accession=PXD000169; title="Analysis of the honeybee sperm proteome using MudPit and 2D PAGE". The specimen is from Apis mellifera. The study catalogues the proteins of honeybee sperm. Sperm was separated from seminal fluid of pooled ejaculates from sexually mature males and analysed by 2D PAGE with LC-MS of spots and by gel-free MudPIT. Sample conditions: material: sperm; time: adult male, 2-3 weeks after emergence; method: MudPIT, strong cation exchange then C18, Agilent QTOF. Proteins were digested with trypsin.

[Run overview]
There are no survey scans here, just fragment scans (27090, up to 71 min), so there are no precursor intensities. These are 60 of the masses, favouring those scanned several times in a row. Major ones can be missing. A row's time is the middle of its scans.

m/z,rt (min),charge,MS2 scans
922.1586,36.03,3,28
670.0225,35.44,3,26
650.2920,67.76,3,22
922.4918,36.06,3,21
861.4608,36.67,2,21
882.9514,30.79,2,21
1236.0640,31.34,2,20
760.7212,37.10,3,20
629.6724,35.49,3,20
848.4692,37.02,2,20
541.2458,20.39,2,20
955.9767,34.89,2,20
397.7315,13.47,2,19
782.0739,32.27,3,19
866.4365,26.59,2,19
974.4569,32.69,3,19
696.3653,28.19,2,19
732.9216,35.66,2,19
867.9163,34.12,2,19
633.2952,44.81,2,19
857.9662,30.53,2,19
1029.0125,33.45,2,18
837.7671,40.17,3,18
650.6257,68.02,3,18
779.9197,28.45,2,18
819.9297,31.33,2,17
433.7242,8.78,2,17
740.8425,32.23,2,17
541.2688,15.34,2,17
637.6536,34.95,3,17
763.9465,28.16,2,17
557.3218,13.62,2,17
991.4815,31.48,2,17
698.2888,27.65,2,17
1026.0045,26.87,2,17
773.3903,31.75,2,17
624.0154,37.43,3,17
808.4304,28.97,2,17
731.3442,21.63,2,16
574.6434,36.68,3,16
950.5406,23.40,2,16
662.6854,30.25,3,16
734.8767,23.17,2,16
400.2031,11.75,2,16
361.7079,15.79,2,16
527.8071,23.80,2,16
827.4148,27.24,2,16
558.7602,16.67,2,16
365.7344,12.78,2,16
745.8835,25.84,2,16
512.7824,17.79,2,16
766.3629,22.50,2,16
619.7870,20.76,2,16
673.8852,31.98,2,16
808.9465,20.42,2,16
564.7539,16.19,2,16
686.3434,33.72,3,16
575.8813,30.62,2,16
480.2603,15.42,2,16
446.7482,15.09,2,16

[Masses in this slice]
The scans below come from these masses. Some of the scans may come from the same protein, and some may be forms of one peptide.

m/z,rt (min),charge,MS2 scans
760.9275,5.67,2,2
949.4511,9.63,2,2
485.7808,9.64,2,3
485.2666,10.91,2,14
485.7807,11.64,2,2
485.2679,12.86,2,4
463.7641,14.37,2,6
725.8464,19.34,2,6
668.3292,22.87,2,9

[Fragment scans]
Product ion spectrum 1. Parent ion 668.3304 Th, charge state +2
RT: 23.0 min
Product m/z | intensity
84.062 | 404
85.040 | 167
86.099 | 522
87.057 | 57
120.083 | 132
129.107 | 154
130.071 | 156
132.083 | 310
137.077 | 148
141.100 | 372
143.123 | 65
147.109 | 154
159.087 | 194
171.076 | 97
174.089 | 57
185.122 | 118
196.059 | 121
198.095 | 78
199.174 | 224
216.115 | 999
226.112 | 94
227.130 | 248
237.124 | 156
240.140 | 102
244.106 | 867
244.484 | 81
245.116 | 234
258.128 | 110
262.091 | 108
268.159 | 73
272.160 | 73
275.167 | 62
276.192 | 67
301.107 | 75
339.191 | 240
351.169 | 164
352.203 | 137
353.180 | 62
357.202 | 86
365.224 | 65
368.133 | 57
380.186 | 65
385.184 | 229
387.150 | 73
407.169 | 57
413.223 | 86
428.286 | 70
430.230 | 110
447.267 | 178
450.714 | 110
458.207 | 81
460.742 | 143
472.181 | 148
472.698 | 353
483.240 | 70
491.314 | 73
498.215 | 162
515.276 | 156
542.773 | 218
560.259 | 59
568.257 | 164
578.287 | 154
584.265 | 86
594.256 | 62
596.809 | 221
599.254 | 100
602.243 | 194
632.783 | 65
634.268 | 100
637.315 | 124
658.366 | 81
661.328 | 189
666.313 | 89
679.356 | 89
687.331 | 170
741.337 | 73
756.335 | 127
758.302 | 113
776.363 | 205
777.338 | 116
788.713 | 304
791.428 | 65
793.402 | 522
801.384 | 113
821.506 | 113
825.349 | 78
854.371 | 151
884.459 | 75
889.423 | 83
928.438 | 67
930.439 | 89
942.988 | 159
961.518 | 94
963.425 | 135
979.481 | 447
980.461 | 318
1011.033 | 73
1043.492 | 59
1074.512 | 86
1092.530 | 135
Assigned peaks:
imm L/I 86.099
imm N 87.057
y1-H2O 129.107
y1 147.109
a2 216.115
b2 244.106
y3 275.167
b3-H2O 339.191
b3 357.202
y5-NH3 430.230
y5 447.267
LWNT internal 515.276
y6 578.287
y7-H2O 661.328
y7 679.356
b6-NH3 741.337
y8-NH3 776.363
y8 793.402
b7 889.423
y9 979.481
b9-H2O 1043.492
y10-H2O 1074.512
y10 1092.530
Interpretation: GWLWNTMATAGK (confidence 99%)
Protein: Uncharacterized protein LOC107964493 (LOC107964493, A0A7M7IG91)

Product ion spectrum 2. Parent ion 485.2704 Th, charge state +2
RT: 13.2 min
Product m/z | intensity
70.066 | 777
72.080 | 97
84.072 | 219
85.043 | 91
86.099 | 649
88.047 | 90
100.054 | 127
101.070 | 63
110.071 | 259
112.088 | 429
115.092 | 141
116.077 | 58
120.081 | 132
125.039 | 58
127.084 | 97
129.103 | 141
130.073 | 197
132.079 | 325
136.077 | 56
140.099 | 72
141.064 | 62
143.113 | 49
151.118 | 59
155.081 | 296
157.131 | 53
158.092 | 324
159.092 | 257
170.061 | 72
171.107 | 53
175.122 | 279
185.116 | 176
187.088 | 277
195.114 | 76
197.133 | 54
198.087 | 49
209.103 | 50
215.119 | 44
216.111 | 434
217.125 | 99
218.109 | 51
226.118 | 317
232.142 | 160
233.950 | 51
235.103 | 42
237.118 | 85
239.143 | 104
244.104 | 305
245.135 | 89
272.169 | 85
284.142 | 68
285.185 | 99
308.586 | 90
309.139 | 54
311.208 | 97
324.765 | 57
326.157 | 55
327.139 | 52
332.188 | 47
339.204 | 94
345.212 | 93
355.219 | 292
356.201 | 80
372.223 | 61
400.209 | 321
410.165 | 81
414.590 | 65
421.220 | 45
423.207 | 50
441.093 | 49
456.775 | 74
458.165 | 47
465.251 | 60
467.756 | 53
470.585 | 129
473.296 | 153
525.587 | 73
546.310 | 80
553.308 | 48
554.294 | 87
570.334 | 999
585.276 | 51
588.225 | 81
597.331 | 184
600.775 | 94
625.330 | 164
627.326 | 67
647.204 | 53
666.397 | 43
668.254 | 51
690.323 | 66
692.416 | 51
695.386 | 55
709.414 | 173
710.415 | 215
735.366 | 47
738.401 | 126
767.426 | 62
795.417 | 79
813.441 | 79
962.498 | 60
Assigned peaks:
imm P 70.066
imm L/I 86.099
imm R-NH3 112.088
PG-CO internal 127.084
PG internal 155.081
y1-NH3 158.092
imm W 159.092
y1 175.122
y2-NH3 215.119
a2 216.111
PGA internal 226.118
y2 232.142
b2 244.104
PGAI internal 339.204
y3 345.212
y7-NH3^2+ 355.219
a3 372.223
b3 400.209
y8^2+ 456.775
y5 473.296
y6-NH3 553.308
b5 554.294
y6 570.334
a6 597.331
b6 625.330
y7-NH3 709.414
a7 710.415
b7 738.401
a8 767.426
b8 795.417
Interpretation: GWRPGAIGR (confidence 99%)
Protein: Uncharacterized protein LOC107964493 (LOC107964493, A0A7M7IG91)

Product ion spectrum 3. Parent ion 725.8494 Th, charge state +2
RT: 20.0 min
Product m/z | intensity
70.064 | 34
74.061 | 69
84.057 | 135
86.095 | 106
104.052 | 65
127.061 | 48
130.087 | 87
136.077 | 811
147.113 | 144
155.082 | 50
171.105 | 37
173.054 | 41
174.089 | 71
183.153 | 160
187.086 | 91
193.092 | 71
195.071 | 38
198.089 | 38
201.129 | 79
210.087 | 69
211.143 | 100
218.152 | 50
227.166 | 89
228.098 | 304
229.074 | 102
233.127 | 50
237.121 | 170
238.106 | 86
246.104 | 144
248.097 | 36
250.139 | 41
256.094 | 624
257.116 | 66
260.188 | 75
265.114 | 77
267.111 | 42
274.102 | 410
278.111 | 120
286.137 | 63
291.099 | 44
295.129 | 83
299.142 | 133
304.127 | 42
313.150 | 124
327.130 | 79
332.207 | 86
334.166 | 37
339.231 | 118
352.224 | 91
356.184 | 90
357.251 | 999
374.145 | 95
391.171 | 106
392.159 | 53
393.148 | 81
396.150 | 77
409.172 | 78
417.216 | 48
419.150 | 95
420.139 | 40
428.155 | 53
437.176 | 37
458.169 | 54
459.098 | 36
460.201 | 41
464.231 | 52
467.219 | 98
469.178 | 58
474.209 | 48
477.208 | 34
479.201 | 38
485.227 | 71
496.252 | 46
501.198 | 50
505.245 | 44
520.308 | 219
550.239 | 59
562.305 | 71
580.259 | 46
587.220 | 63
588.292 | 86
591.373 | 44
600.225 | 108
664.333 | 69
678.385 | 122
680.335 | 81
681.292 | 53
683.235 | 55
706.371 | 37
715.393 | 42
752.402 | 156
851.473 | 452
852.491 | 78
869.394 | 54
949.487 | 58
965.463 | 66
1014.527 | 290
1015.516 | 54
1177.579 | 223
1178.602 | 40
Assigned peaks:
imm P 70.064
imm T 74.061
imm L/I 86.095
imm M 104.052
y1-NH3 130.087
imm Y 136.077
y1 147.113
b2 173.054
PI internal 211.143
TY-CO internal 237.121
a3 246.104
b3-H2O 256.094
y2 260.188
TY internal 265.114
b3 274.102
YY-CO internal 299.142
YY internal 327.130
y3 357.251
MYP internal 392.159
TMY internal 396.150
a4 409.172
y7-H2O^2+ 417.216
b4-H2O 419.150
b4 437.176
MYPI internal 505.245
y4 520.308
b5 600.225
b6-H2O 681.292
y6 752.402
y7 851.473
y8 1014.527
y8 isotope 1015.516
y9 1177.579
y9 isotope 1178.602
Interpretation: DGTYYVTMYPIK (confidence 99%)
Protein: Uncharacterized protein LOC107964493 (LOC107964493, A0A7M7IG91)

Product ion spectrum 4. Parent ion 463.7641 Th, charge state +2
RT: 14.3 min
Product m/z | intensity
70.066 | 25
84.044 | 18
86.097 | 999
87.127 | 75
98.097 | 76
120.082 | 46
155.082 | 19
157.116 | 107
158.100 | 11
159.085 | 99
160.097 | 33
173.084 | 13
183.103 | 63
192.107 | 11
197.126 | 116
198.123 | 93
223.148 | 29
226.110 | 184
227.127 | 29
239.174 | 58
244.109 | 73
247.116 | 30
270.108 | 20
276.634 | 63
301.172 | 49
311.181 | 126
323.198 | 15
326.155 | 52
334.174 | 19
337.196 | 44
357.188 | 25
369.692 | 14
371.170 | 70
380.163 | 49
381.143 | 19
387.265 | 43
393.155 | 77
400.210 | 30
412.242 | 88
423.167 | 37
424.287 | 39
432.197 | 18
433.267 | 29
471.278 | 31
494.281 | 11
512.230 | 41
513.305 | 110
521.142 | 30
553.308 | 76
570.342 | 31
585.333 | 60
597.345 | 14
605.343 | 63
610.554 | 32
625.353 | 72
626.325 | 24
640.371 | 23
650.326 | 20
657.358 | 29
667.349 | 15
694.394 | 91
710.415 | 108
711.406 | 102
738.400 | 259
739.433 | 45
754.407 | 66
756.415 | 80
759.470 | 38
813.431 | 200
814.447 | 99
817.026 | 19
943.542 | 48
Assigned peaks:
imm P 70.066
imm L/I 86.097
RPG internal 311.181
b6^2+ 334.174
b3 357.188
b7^2+ 369.692
GWR internal 400.210
b4 513.305
y6-NH3 553.308
y6 570.342
b6-NH3 650.326
b6 667.349
a7 710.415
b7 738.400
y7 756.415
y8 813.431
y8 isotope 814.447
Interpretation: IGWRPGAIG (confidence 99%)
Protein: Uncharacterized protein LOC107964493 (LOC107964493, A0A7M7IG91)

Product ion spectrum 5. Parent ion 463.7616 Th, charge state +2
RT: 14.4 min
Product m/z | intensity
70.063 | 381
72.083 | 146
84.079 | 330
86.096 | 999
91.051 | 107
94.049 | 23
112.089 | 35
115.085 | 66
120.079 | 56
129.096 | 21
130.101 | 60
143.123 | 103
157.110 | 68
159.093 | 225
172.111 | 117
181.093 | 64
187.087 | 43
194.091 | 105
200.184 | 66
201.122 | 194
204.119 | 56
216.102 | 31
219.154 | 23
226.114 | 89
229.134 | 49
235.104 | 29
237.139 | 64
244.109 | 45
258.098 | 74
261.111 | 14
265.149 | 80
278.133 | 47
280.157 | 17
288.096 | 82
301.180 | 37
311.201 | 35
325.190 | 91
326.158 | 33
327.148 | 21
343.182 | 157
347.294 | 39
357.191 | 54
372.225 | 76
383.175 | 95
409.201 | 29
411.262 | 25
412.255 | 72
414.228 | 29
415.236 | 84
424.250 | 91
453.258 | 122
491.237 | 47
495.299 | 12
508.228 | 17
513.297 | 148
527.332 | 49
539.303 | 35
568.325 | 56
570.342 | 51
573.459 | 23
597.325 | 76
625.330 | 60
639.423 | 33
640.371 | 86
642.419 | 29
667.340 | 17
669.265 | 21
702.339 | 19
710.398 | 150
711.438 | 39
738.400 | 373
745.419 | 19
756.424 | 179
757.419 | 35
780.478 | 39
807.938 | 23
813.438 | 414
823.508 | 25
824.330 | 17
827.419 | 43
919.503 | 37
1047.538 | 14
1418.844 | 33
The same precursor as scan 4 and at about the same time. Recurring here: that scan's b3, b4, b7, y6, y7 and y8.
Assigned peaks:
imm P 70.063
imm L/I 86.096
imm R-NH3 112.089
a2 143.123
imm W 159.093
GW internal 244.109
b6-H2O^2+ 325.190
b3 357.191
y5 414.228
b4-H2O 495.299
b4 513.297
y6 570.342
b7 738.400
y7 756.424
y7 isotope 757.419
y8 813.438
Interpretation: IGWRPGAIG (confidence 99%)
Protein: Uncharacterized protein LOC107964493 (LOC107964493, A0A7M7IG91)

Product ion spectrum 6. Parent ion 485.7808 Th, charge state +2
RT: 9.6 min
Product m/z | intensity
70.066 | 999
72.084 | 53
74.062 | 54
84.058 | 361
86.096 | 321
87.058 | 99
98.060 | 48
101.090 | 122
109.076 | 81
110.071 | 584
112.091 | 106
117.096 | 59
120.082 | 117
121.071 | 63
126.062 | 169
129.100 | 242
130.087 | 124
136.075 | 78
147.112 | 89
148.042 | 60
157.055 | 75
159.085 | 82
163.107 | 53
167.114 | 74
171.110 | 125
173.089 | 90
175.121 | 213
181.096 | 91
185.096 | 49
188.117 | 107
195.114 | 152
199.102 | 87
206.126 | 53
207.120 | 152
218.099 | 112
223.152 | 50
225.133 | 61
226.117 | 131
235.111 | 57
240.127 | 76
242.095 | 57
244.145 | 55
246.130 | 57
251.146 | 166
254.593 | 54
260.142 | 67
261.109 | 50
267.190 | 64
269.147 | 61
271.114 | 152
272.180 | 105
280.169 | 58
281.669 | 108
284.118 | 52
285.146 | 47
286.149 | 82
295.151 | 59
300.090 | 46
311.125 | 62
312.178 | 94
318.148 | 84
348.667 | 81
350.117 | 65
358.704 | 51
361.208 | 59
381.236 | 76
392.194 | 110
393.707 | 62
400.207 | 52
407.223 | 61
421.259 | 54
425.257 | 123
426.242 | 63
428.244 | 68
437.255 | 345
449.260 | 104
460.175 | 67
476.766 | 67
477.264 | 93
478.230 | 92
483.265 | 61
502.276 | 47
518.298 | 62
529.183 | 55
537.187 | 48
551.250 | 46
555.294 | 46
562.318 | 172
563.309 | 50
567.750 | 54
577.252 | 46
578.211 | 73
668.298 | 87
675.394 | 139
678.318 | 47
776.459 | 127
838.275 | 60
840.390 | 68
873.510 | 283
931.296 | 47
Assigned peaks:
imm P 70.066
imm T 74.062
imm L/I 86.096
imm H 110.071
a2 167.114
y1 175.121
b2 195.114
y4^2+ 281.669
y2-NH3 295.151
y2 312.178
y3 425.257
y7-H2O^2+ 428.244
y7^2+ 437.255
p-H2O^2+ 476.766
p-NH3^2+ 477.264
y4 562.318
y5 675.394
y6 776.459
y7 873.510
Interpretation: PPTLHIHR (confidence 99%)
Protein: Uncharacterized protein LOC107964493 (LOC107964493, A0A7M7IG91)

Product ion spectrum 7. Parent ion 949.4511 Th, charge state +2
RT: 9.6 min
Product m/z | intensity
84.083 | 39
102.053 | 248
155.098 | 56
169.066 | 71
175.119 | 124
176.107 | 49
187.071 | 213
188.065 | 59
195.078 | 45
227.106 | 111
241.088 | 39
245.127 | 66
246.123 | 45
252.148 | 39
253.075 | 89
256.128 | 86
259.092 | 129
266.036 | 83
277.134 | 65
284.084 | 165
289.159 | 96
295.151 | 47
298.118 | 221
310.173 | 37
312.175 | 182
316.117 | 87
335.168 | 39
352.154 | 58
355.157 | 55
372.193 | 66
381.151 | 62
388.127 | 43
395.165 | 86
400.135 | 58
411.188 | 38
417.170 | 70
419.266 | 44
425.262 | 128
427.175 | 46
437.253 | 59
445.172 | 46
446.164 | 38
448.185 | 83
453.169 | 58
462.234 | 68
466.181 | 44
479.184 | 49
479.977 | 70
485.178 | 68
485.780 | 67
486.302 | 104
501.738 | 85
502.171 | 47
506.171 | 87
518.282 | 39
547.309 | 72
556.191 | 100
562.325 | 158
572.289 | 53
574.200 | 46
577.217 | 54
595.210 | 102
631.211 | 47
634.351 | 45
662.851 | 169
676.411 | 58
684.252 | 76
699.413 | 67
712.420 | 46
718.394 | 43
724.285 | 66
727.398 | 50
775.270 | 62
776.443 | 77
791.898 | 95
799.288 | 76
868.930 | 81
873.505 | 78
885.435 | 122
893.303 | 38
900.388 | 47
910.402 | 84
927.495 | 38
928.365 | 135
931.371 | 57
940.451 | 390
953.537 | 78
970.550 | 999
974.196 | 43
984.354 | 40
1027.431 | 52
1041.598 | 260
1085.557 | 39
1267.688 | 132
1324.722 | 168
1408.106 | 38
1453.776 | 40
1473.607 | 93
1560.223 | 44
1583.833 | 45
Compared with scan 6, the neutral mass is about 927.34 Da heavier. The peaks in common include scan 6's y1, y2, y3, y4, y6 and y7.
Assigned peaks:
a1 102.053
b2-H2O 169.066
y1 175.119
b2 187.071
PE internal 227.106
EE internal 259.092
y2-NH3 295.151
y2 312.175
b3 316.117
GPEA internal 355.157
y3 425.262
b4 445.172
y8^2+ 485.780
b5-H2O 556.191
y4 562.325
b5 574.200
b6 631.211
y11^2+ 634.351
y12^2+ 662.851
y13-H2O^2+ 718.394
y13^2+ 727.398
y6 776.443
y14^2+ 791.898
y7 873.505
b9 928.365
p-H2O^2+ 940.451
y8-NH3 953.537
y8 970.550
y9 1041.598
y11 1267.688
y12 1324.722
y13 1453.776
b14 1473.607
Interpretation: EGEEEGPEAPPTLHIHR (confidence 99%)
Protein: Uncharacterized protein LOC107964493 (LOC107964493, A0A7M7IG91)

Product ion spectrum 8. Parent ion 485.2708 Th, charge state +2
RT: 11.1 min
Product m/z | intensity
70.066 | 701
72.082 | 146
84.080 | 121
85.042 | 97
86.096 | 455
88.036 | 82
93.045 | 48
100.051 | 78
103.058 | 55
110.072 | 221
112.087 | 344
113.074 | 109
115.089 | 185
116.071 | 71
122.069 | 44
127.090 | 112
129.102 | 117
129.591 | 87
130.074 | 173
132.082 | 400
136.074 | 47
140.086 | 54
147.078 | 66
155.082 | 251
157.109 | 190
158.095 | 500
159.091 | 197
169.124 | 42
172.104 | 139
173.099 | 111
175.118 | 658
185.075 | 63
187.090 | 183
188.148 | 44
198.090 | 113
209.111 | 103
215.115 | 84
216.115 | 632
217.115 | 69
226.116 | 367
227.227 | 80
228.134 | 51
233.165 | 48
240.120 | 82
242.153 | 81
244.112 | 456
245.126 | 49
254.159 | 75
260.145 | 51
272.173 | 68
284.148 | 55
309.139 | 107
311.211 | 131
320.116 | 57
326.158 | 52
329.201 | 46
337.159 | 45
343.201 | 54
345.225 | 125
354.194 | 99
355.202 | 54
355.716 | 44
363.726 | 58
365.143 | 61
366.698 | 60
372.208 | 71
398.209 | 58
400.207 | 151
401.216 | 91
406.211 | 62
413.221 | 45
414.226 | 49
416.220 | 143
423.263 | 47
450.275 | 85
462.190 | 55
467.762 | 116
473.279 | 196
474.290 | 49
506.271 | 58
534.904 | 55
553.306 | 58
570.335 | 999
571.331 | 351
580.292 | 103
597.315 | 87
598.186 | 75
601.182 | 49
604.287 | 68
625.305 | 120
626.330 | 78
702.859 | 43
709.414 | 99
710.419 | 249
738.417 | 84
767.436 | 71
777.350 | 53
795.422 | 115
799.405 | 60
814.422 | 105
Same precursor as scan 2, but 2 min earlier. Shared peaks include that scan's b3, b7, b8, y1 and y6.
Assigned peaks:
imm P 70.066
imm L/I 86.096
imm R-NH3 112.087
PG internal 155.082
y1-H2O 157.109
y1-NH3 158.095
imm W 159.091
y1 175.118
y2-NH3 215.115
a2 216.115
a2 isotope 217.115
PGA internal 226.116
b4-H2O^2+ 240.120
GAI internal 242.153
b2 244.112
RP internal 254.159
y3 345.225
y7-NH3^2+ 355.202
y7^2+ 363.726
a3 372.208
b8^2+ 398.209
b3 400.207
y5 473.279
y5 isotope 474.290
y6-NH3 553.306
y6 570.335
y6 isotope 571.331
a6 597.315
b6 625.305
y7-NH3 709.414
b7 738.417
a8 767.436
b8 795.422
Interpretation: GWRPGAIGR (confidence 99%)
Protein: Uncharacterized protein LOC107964493 (LOC107964493, A0A7M7IG91)

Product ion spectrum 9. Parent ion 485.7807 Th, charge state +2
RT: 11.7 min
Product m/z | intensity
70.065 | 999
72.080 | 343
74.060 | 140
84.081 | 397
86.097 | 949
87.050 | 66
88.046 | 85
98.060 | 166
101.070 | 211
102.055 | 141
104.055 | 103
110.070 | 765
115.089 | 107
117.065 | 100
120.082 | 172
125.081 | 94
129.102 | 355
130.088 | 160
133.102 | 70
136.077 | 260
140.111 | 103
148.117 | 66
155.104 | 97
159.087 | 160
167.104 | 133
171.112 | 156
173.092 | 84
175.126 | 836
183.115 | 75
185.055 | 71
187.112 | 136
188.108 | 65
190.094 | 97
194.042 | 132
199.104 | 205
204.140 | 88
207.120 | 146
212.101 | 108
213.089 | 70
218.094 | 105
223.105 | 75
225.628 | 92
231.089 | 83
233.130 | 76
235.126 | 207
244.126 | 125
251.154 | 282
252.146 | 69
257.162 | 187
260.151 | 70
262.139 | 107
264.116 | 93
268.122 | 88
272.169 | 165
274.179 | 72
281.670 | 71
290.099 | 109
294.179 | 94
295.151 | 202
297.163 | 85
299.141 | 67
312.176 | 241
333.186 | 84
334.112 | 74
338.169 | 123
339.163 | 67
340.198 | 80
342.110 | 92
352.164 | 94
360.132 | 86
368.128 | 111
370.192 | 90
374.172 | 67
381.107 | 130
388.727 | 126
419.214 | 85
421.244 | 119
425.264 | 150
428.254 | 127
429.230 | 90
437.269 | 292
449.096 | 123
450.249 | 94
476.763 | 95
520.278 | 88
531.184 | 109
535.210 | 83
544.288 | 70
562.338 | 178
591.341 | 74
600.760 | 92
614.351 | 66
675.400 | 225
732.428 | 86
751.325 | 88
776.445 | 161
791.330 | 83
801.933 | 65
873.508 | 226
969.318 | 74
The same precursor as scan 6, but 2 min later. Recurring here: that scan's y2, y3, y4^2+, y5, y6 and y7.
Assigned peaks:
imm P 70.065
imm T 74.060
imm L/I 86.097
imm H 110.070
y4^2+ 281.670
y2-NH3 295.151
y2 312.176
y6^2+ 388.727
y3 425.264
y7-H2O^2+ 428.254
y7^2+ 437.269
p-H2O^2+ 476.763
y4 562.338
y5 675.400
y6 776.445
y7 873.508
Interpretation: PPTLHIHR (confidence 99%)
Protein: Uncharacterized protein LOC107964493 (LOC107964493, A0A7M7IG91)

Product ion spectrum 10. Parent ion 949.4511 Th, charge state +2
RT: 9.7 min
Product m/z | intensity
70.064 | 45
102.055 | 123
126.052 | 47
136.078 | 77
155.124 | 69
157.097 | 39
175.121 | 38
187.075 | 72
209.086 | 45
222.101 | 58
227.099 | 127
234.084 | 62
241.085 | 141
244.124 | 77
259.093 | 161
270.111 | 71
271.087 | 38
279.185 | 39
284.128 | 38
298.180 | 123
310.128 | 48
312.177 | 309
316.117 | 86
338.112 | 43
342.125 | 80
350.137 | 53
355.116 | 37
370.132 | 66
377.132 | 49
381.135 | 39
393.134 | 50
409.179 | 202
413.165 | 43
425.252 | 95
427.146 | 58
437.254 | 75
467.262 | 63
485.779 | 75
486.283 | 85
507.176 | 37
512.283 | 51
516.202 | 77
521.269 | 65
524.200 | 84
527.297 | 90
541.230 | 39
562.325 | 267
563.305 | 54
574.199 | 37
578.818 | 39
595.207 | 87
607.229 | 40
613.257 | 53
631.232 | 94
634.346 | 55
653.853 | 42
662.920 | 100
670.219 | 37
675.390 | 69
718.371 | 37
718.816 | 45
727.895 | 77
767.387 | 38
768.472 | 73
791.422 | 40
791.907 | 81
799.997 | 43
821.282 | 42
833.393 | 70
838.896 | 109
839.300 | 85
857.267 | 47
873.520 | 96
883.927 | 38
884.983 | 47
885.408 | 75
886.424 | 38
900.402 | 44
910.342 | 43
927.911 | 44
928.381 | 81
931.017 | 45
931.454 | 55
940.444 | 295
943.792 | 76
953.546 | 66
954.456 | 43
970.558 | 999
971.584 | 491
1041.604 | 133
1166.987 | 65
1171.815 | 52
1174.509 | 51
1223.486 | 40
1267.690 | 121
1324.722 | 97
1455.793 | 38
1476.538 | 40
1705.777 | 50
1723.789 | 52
Same precursor as scan 7 and at about the same time. Recurring here: that scan's y7, y8, y8^2+, y9, y11, y11^2+, y12 and y14^2+.
Assigned peaks:
imm P 70.064
a1 102.055
y1 175.121
b2 187.075
PE internal 227.099
EE-H2O internal 241.085
EE internal 259.093
EGP internal 284.128
y2 312.177
b3 316.117
EEGP internal 413.165
y3 425.252
b4-H2O 427.146
y8^2+ 485.779
y8^2+ isotope 486.283
y9-H2O^2+ 512.283
y4 562.325
b5 574.199
b6 631.232
y11^2+ 634.346
y12-H2O^2+ 653.853
y5 675.390
y13-H2O^2+ 718.371
y14^2+ 791.907
b8-H2O 839.300
y7 873.520
b9-H2O 910.342
b9 928.381
p-H2O^2+ 940.444
y8-NH3 953.546
y8 970.558
y9 1041.604
b12 1223.486
y11 1267.690
y12 1324.722
b16-H2O 1705.777
b16 1723.789
Interpretation: EGEEEGPEAPPTLHIHR (confidence 99%)
Protein: Uncharacterized protein LOC107964493 (LOC107964493, A0A7M7IG91)

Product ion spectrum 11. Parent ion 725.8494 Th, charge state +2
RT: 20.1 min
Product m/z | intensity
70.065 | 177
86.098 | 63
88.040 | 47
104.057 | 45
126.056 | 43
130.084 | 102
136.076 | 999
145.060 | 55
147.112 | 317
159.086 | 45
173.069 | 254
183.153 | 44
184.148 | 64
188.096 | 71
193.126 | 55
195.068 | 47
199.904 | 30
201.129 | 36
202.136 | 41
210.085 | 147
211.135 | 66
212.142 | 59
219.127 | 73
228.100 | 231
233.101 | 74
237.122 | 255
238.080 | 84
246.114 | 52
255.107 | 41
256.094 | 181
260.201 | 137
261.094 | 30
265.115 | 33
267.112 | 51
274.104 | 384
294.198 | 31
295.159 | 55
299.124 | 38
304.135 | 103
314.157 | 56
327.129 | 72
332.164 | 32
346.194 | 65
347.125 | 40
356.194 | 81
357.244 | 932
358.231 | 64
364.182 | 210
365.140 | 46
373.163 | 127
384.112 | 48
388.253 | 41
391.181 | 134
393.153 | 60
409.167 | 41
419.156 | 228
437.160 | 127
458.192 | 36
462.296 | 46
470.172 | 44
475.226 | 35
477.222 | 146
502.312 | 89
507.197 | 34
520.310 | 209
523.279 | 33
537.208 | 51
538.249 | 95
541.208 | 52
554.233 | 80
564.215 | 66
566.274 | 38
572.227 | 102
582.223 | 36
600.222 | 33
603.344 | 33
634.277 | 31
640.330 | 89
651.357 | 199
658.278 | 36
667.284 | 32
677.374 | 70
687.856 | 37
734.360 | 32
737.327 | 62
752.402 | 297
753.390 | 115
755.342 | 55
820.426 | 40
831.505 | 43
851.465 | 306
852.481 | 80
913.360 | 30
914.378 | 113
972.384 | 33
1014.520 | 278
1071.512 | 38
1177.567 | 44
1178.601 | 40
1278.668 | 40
Same precursor as scan 3 and at about the same time. Shared peaks include scan 3's b5, y1, y3, y4, y6, y7, y8 and y9.
Assigned peaks:
imm P 70.065
imm L/I 86.098
a1 88.040
y1-NH3 130.084
imm Y 136.076
a2 145.060
y1 147.112
TY-CO internal 237.122
a3 246.114
b3-H2O 256.094
y2 260.201
TY internal 265.115
b3 274.104
VTM-H2O internal 314.157
YY internal 327.129
VTM internal 332.164
y3 357.244
YVT internal 364.182
a4 409.167
b4-H2O 419.156
b4 437.160
y4 520.310
a5 572.227
b5-H2O 582.223
b5 600.222
y5 651.357
y6-H2O 734.360
y6 752.402
y7 851.465
y7 isotope 852.481
b8-H2O 913.360
y8 1014.520
y9 1177.567
y10 1278.668
Interpretation: DGTYYVTMYPIK (confidence 99%)
Protein: Uncharacterized protein LOC107964493 (LOC107964493, A0A7M7IG91)

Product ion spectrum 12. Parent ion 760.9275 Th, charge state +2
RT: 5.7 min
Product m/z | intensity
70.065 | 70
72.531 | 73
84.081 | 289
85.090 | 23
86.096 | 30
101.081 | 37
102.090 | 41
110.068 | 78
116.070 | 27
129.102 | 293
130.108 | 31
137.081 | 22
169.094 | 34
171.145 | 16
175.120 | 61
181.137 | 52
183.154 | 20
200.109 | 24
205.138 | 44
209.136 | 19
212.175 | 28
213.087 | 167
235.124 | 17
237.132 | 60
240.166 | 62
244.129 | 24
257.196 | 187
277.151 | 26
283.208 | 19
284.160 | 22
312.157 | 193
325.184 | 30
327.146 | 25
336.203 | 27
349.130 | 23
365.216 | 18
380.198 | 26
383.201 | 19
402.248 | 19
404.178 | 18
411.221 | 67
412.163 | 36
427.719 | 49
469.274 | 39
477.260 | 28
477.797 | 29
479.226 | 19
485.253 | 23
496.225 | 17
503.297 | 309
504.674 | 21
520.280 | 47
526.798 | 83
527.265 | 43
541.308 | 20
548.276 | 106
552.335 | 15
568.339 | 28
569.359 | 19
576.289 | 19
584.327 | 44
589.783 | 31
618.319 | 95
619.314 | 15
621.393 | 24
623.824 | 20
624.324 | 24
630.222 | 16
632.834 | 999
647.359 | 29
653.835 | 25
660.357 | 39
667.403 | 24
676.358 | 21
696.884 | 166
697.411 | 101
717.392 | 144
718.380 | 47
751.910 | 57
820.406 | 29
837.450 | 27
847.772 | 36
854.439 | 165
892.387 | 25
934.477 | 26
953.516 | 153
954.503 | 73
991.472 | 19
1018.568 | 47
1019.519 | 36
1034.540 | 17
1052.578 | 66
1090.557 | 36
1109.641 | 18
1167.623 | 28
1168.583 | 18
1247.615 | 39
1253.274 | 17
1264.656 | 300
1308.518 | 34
Assigned peaks:
imm P 70.065
imm K-NH3 84.081
y1 175.120
VH-CO internal 209.136
PD internal 213.087
VH internal 237.132
b2-NH3 240.166
b2 257.196
PDV internal 312.157
VVH internal 336.203
y3 402.248
PDVV internal 411.221
y7^2+ 427.719
b4 469.274
y8^2+ 477.260
y4 503.297
y9^2+ 526.798
PDVVH internal 548.276
b5 568.339
y10^2+ 584.327
y5 618.319
y5 isotope 619.314
y11-H2O^2+ 623.824
b11^2+ 624.324
y11^2+ 632.834
PDVVHV internal 647.359
b6 667.403
y12^2+ 696.884
y6 717.392
p-H2O^2+ 751.910
y7 854.439
y8 953.516
b9 1018.568
y9-H2O 1034.540
y9 1052.578
y10 1167.623
y11-NH3 1247.615
y11 1264.656
Interpretation: KKPDVVHVDTQVR (confidence 99%)
Protein: Uncharacterized protein LOC107964493 (LOC107964493, A0A7M7IG91)

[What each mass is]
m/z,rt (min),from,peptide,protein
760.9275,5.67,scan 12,KKPDVVHVDTQVR,Uncharacterized protein LOC107964493 (A0A7M7IG91)
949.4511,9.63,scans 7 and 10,EGEEEGPEAPPTLHIHR,Uncharacterized protein LOC107964493 (A0A7M7IG91)
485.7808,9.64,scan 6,PPTLHIHR,Uncharacterized protein LOC107964493 (A0A7M7IG91)
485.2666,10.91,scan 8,GWRPGAIGR,Uncharacterized protein LOC107964493 (A0A7M7IG91)
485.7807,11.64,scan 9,PPTLHIHR,Uncharacterized protein LOC107964493 (A0A7M7IG91)
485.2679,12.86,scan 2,GWRPGAIGR,Uncharacterized protein LOC107964493 (A0A7M7IG91)
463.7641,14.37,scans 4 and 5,IGWRPGAIG,Uncharacterized protein LOC107964493 (A0A7M7IG91)
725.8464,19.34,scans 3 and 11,DGTYYVTMYPIK,Uncharacterized protein LOC107964493 (A0A7M7IG91)
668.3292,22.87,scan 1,GWLWNTMATAGK,Uncharacterized protein LOC107964493 (A0A7M7IG91)

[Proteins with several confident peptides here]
- Scans 1, 2, 3, 4, 5, 6, 7, 8, 9, 10, 11 and 12: 7 peptides of Uncharacterized protein LOC107964493 (LOC107964493, A0A7M7IG91). These scans cover residues 792-803, 808-817, 912-928, 930-941 and 994-1006 of its 1043 residues.